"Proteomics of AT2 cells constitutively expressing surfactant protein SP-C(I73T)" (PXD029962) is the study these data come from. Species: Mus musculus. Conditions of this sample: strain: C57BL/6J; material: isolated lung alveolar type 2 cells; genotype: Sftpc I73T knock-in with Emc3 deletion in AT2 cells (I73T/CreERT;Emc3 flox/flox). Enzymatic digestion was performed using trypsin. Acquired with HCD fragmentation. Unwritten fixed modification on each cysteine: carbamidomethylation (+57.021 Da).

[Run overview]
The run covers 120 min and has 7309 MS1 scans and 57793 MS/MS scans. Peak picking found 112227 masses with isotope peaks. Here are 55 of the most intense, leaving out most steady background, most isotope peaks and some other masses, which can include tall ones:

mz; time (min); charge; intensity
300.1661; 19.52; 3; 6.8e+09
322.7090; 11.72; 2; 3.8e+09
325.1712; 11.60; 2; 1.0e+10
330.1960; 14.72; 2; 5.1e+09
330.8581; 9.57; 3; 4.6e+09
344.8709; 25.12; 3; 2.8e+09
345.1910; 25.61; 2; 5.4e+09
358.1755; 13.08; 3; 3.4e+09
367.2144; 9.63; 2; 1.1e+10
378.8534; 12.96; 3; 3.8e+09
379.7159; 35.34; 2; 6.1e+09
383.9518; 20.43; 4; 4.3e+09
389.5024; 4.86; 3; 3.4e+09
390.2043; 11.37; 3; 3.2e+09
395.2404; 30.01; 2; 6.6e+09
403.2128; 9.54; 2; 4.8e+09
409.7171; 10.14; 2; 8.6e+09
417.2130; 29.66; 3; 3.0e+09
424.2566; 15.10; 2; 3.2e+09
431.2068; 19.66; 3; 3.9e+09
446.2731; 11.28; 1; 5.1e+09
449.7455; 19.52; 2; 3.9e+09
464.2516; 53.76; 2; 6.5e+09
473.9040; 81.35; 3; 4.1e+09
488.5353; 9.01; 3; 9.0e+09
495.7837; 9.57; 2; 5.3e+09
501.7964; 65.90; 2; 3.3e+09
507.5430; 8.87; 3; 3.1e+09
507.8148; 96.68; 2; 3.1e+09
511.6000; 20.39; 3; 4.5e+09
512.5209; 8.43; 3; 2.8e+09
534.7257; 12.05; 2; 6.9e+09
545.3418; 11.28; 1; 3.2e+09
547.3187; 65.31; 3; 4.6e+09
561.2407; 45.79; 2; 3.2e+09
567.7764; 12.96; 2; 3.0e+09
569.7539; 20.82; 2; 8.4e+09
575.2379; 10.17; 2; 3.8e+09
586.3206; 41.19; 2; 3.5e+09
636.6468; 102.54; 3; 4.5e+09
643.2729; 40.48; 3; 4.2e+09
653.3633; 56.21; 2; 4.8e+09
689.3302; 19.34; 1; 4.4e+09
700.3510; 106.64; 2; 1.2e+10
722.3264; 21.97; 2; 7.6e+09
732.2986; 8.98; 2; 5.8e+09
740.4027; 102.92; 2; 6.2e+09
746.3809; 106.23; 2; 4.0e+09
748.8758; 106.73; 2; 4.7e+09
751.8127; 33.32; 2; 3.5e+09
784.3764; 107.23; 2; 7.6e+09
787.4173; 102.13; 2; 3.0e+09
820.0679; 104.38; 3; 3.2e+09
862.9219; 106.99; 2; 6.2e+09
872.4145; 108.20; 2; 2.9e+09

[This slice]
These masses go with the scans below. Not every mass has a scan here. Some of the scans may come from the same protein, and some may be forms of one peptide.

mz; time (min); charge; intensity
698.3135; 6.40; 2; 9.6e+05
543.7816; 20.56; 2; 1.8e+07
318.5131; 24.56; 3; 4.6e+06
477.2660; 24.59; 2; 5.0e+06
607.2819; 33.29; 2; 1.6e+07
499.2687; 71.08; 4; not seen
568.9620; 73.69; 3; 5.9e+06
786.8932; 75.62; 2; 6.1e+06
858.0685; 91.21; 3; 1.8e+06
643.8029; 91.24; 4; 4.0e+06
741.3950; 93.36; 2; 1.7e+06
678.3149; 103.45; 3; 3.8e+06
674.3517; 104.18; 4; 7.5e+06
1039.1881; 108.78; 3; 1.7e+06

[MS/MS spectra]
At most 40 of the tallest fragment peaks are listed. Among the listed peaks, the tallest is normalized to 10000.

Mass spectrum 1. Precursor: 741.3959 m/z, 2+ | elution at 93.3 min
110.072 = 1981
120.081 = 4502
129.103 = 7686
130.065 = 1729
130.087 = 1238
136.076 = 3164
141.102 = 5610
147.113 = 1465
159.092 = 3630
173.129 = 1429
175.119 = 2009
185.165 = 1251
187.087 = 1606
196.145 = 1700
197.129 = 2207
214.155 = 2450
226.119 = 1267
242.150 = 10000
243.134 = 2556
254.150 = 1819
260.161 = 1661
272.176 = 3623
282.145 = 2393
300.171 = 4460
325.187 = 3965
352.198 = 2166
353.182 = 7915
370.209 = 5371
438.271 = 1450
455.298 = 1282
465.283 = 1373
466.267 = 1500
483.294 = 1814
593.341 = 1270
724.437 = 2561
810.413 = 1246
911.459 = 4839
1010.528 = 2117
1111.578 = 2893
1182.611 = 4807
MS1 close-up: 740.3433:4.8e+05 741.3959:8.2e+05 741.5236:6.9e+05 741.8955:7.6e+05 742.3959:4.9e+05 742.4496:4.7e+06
Candidate: LWATVTNSYLGTR (99%)
From: Protein-glucosylgalactosylhydroxylysine glucosidase (Pgghg, Q8BP56)
Marked peaks: imm(Y) = 136.08, imm(W) = 159.09, y1 = 175.12, a2 = 272.18, b2 = 300.17, y7 = 810.41, y8 = 911.46, y9 = 1010.53, y10 = 1111.58, y11 = 1182.61

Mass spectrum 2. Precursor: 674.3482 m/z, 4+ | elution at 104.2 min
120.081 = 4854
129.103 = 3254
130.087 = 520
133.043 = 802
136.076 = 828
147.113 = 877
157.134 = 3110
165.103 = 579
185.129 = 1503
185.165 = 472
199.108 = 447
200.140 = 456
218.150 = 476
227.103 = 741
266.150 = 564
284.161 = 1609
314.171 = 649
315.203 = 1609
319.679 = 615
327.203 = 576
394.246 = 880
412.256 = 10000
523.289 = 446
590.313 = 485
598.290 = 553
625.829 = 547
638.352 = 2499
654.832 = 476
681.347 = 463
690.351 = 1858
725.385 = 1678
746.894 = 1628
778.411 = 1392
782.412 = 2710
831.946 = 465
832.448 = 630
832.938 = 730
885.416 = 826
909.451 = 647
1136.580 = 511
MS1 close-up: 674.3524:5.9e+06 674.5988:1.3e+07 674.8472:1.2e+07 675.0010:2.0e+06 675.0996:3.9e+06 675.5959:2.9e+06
Candidate: ALEATTEHIRQELAVFCSPEPPAK (99%)
From: Talin-1 (Tln1, P26039)
Marked peaks: imm(F) = 120.08, y1-H2O = 129.10, y1-NH3 = 130.09, imm(C(cam)) = 133.04, y1 = 147.11, a2 = 157.13, b2 = 185.13, int PE-CO = 199.11, y2-H2O = 200.14, y2 = 218.15, int PE = 227.10, int PPA = 266.15, b3 = 314.17, y3 = 315.20, y6²⁺ = 319.68, y4-H2O = 394.25, y4 = 412.26, y5-H2O = 523.29, b11²⁺ = 625.83, y6 = 638.35, b12-H2O²⁺ = 681.35, b12²⁺ = 690.35, y7 = 725.39, b13²⁺ = 746.89, b14²⁺ = 782.41, b15²⁺ = 831.95, b15²⁺ 13C = 832.45, y8 = 885.42

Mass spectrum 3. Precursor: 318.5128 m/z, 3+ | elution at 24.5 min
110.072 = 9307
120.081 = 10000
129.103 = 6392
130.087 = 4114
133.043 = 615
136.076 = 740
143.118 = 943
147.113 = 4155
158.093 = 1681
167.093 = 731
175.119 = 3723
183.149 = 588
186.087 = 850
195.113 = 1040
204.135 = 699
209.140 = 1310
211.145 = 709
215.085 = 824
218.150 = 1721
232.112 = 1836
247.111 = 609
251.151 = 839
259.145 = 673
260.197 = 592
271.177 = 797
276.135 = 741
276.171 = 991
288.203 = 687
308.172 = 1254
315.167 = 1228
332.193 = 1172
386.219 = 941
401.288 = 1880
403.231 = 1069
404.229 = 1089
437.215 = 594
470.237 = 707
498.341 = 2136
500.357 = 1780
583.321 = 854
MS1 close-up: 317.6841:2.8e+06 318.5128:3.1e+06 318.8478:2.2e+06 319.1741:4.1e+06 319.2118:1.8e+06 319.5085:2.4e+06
Candidate: KFQFANAK (99%)
From: Glutamyl aminopeptidase (Enpep, P16406)
Marked peaks: imm(F) = 120.08, y1-H2O = 129.10, y1-NH3 = 130.09, y1 = 147.11, y2 = 218.15, b2-NH3 = 259.15, b2 = 276.17, y3-NH3 = 315.17, y3 = 332.19, b3-H2O = 386.22, y4 = 403.23, b3 = 404.23

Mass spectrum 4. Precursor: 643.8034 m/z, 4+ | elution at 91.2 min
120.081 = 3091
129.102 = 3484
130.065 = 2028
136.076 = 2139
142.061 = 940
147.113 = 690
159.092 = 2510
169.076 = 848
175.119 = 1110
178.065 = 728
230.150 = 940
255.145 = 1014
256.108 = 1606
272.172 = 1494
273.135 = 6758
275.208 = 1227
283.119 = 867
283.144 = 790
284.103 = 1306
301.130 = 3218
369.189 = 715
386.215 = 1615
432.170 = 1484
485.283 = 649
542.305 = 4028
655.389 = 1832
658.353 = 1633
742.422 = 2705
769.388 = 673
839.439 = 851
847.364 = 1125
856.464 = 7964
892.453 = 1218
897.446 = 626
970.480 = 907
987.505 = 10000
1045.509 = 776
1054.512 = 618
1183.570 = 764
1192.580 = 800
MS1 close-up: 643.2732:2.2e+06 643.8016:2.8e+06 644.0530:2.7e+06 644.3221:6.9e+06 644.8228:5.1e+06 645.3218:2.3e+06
Candidate: TKIDCDNLEQYFMQQGGGPDKK (90%)
From: ATP-dependent RNA helicase DDX1 (Ddx1, Q91VR5)
Marked peaks: imm(F) = 120.08, y1-H2O = 129.10, imm(Y) = 136.08, y1 = 147.11, b2 = 230.15, y2 = 275.21, y7 = 658.35, y8-NH3 = 769.39, b7 = 847.36, y9-NH3 = 897.45, y10 = 1045.51, y11 = 1192.58

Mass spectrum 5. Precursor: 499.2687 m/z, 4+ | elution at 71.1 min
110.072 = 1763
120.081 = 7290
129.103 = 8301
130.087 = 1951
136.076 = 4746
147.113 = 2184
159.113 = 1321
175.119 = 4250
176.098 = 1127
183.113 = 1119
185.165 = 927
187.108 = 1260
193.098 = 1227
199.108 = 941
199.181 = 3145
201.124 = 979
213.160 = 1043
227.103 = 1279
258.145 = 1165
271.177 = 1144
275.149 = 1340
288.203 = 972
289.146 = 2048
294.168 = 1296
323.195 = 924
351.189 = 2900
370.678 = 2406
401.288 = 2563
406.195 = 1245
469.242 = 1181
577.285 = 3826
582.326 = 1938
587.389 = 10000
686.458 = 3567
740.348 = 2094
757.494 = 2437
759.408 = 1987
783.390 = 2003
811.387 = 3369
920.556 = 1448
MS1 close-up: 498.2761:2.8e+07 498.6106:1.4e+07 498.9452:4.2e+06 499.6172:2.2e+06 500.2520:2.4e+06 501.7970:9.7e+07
Candidate: KPDQIFQSYKPGEVMVK (90%)
From: Ubiquitin carboxyl-terminal hydrolase 47 (Usp47, Q8BY87)
Marked peaks: imm(F) = 120.08, y1-H2O = 129.10, y1-NH3 = 130.09, imm(Y) = 136.08, y1 = 147.11, y5-H2O²⁺ = 294.17, b4 = 469.24, b5 = 582.33, y7 = 759.41

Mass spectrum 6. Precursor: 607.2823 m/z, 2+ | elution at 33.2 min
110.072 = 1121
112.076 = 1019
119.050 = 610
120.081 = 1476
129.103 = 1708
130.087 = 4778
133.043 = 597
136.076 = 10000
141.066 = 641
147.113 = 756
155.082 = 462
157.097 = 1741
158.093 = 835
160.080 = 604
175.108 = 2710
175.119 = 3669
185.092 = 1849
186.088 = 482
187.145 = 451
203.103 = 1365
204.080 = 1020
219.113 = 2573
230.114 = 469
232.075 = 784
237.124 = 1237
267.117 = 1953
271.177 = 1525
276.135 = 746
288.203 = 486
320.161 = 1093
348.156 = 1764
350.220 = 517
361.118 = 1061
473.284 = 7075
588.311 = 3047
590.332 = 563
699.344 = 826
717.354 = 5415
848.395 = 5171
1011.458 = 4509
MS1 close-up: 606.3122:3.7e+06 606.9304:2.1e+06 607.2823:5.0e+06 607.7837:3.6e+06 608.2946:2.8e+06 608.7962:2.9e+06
Candidate: TTYMEDGQIR (99%)
From: Glutamyl aminopeptidase (Enpep, P16406)
Marked peaks: imm(Y) = 136.08, y1-NH3 = 158.09, a2 = 175.11, y1 = 175.12, b2-H2O = 185.09, int GQ = 186.09, b2 = 203.10, y2-NH3 = 271.18, y2 = 288.20, b3-H2O = 348.16, y4 = 473.28, y5 = 588.31, y6-H2O = 699.34, y6 = 717.35, y7 = 848.40, y8 = 1011.46

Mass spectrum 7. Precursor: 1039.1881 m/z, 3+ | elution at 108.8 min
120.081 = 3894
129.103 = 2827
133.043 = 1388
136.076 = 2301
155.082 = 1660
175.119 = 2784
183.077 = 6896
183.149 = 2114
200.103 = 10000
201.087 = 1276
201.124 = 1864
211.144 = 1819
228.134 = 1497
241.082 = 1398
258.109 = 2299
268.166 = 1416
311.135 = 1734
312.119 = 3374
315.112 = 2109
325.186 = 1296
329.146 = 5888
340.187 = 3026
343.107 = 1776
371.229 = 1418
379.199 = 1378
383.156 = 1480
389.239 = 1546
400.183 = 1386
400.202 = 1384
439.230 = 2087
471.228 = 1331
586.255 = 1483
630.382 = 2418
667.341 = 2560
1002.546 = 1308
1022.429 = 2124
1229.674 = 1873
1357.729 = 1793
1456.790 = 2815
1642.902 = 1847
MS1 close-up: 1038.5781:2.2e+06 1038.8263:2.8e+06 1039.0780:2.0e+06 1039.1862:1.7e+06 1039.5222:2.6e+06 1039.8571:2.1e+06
Candidate: AQEACGPLEMDSALSVVQNLEKDLQEIK (90%)
From: Talin-1 (Tln1, P26039)
Marked peaks: y1-H2O = 129.10, imm(C(cam)) = 133.04, int GP = 155.08, b2-NH3 = 183.08, int PL-CO = 183.15, b2 = 200.10, int EA = 201.09, int LS = 201.12, int PL = 211.14, int VQ = 228.13, int QE = 258.11, int GPL = 268.17, b3-H2O = 311.14, b3-NH3 = 312.12, int CGP = 315.11, b3 = 329.15, int PLE = 340.19, y3-H2O = 371.23, b4-NH3 = 383.16, y3 = 389.24, b4 = 400.18, int PLEM = 471.23, int PLEMD = 586.26, y5 = 630.38, y8 = 1002.55, y10 = 1229.67, y11 = 1357.73, y12 = 1456.79, y14 = 1642.90

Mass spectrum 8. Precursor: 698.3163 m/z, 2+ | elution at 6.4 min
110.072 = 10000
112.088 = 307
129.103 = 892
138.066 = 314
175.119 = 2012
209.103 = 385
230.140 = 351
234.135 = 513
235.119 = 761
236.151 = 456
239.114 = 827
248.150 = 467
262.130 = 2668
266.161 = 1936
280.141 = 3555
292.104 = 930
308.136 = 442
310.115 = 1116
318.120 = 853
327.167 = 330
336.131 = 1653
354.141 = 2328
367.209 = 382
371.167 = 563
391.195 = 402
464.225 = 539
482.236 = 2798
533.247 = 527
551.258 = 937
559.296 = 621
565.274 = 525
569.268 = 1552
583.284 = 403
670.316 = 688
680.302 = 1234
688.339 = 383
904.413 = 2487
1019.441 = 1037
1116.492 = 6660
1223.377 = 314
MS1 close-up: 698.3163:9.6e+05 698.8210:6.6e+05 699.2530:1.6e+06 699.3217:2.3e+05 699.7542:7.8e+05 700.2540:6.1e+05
Candidate: AAHPDSEEQQQR (99%)
From: Talin-1 (Tln1, P26039)
Marked peaks: imm(H) = 110.07, imm(R-NH3) = 112.09, y1 = 175.12, int AH = 209.10, int HP = 235.12, b3-H2O = 262.13, b3 = 280.14, y4 = 559.30, y5 = 688.34, y7 = 904.41, y8 = 1019.44, y9 = 1116.49

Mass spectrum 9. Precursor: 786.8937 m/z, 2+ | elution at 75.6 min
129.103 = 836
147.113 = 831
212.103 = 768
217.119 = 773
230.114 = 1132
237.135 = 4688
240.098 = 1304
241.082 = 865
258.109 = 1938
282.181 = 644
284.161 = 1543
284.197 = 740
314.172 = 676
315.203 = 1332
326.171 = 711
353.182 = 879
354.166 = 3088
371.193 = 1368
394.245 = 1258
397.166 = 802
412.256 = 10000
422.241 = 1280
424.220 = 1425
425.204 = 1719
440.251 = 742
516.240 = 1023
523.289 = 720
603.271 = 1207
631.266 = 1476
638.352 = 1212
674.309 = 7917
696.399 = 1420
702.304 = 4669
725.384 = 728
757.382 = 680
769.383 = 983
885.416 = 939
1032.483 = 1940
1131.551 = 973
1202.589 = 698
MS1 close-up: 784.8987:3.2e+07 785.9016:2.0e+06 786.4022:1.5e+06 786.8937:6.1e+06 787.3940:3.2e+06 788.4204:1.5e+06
Relative to scan 2, this peptide measures about 1121.59 Da lighter. Recurring here: that scan's y1, y3, y4, y6, y7 and y8.
Candidate: QELAVFCSPEPPAK (99%)
From: Talin-1 (Tln1, P26039)
Marked peaks: y1-H2O = 129.10, y1 = 147.11, a2 = 230.11, b2-H2O = 240.10, b2-NH3 = 241.08, b2 = 258.11, int LAV = 284.20, int ELA = 314.17, y3 = 315.20, b3-H2O = 353.18, b3-NH3 = 354.17, b3 = 371.19, y4-H2O = 394.25, y4 = 412.26, b4-H2O = 424.22, b4-NH3 = 425.20, b5-H2O = 523.29, y6 = 638.35, y7 = 725.38, y8 = 885.42, b9 = 1032.48, y10 = 1131.55, y11 = 1202.59

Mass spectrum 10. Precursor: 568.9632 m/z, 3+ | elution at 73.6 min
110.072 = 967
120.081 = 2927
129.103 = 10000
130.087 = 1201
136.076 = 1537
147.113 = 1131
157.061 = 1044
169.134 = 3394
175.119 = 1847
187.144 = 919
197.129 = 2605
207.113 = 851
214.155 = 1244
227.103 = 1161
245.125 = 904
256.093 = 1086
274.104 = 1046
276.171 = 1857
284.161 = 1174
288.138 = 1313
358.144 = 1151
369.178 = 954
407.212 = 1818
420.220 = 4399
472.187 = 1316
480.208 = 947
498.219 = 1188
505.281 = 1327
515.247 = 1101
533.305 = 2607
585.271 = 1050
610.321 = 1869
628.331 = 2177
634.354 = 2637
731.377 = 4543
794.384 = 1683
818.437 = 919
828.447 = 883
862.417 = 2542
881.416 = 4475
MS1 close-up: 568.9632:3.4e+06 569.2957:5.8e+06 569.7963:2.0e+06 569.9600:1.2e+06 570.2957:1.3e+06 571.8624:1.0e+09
Candidate: QIGDTLPVSCTISASR (90%)
From: CD166 antigen (Alcam, Q61490)
Marked peaks: y1 = 175.12, a2 = 214.16, y2-NH3 = 245.13, int GDT-H2O = 256.09, int GDT = 274.10, int PVS = 284.16, y4 = 420.22, b5-NH3 = 498.22, b5 = 515.25, y5 = 533.31, b6-H2O = 610.32, b6 = 628.33, y6 = 634.35, y7 = 794.38, y8 = 881.42

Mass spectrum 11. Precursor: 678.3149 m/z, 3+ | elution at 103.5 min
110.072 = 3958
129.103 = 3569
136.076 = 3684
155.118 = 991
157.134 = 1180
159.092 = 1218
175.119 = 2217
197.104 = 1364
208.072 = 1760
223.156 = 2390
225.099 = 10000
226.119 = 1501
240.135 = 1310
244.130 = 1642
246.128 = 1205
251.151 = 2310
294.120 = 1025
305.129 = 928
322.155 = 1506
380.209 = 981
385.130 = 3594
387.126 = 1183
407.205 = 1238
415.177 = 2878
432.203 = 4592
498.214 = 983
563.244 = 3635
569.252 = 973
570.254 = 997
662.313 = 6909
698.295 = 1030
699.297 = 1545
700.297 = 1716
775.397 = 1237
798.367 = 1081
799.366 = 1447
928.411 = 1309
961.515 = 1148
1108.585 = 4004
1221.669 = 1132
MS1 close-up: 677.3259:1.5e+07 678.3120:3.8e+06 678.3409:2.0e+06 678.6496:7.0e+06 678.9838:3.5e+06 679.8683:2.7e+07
Candidate: WYTVNSAYGDTIVMPCR (90%)
From: CD166 antigen (Alcam, Q61490)
Marked peaks: imm(Y) = 136.08, imm(W) = 159.09, y1 = 175.12, a2 = 322.16, y3-NH3 = 415.18, y3 = 432.20, y4 = 563.24, y5 = 662.31, y6 = 775.40

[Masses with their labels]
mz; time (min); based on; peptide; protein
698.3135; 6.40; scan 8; AAHPDSEEQQQR; Tln1
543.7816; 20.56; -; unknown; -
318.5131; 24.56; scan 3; KFQFANAK; Enpep
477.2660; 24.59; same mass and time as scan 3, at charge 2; KFQFANAK; Enpep
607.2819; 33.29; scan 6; TTYMEDGQIR; Enpep
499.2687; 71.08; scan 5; KPDQIFQSYKPGEVMVK; Usp47
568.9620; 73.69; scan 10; QIGDTLPVSCTISASR; Alcam
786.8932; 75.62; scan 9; QELAVFCSPEPPAK; Tln1
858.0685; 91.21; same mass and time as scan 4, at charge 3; TKIDCDNLEQYFMQQGGGPDKK; Ddx1
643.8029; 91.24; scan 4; TKIDCDNLEQYFMQQGGGPDKK; Ddx1
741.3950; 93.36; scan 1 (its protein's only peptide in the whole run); LWATVTNSYLGTR; Pgghg (rests on one peptide)
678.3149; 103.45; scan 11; WYTVNSAYGDTIVMPCR; Alcam
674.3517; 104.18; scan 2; ALEATTEHIRQELAVFCSPEPPAK; Tln1
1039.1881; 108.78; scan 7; AQEACGPLEMDSALSVVQNLEKDLQEIK; Tln1

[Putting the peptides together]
- Scans 2, 7, 8 and 9: 4 peptides of Talin-1 (Tln1, P26039). These scans cover residues 878-889, 1041-1068 and 2145-2168 of its 2541 residues.
- Scans 3 and 6: 2 peptides of Glutamyl aminopeptidase (Enpep, P16406). These scans cover residues 198-207 and 500-507 of its 945 residues.
- Scans 10 and 11: 2 peptides of CD166 antigen (Alcam, Q61490). These scans cover residues 28-44 and 345-360 of its 583 residues.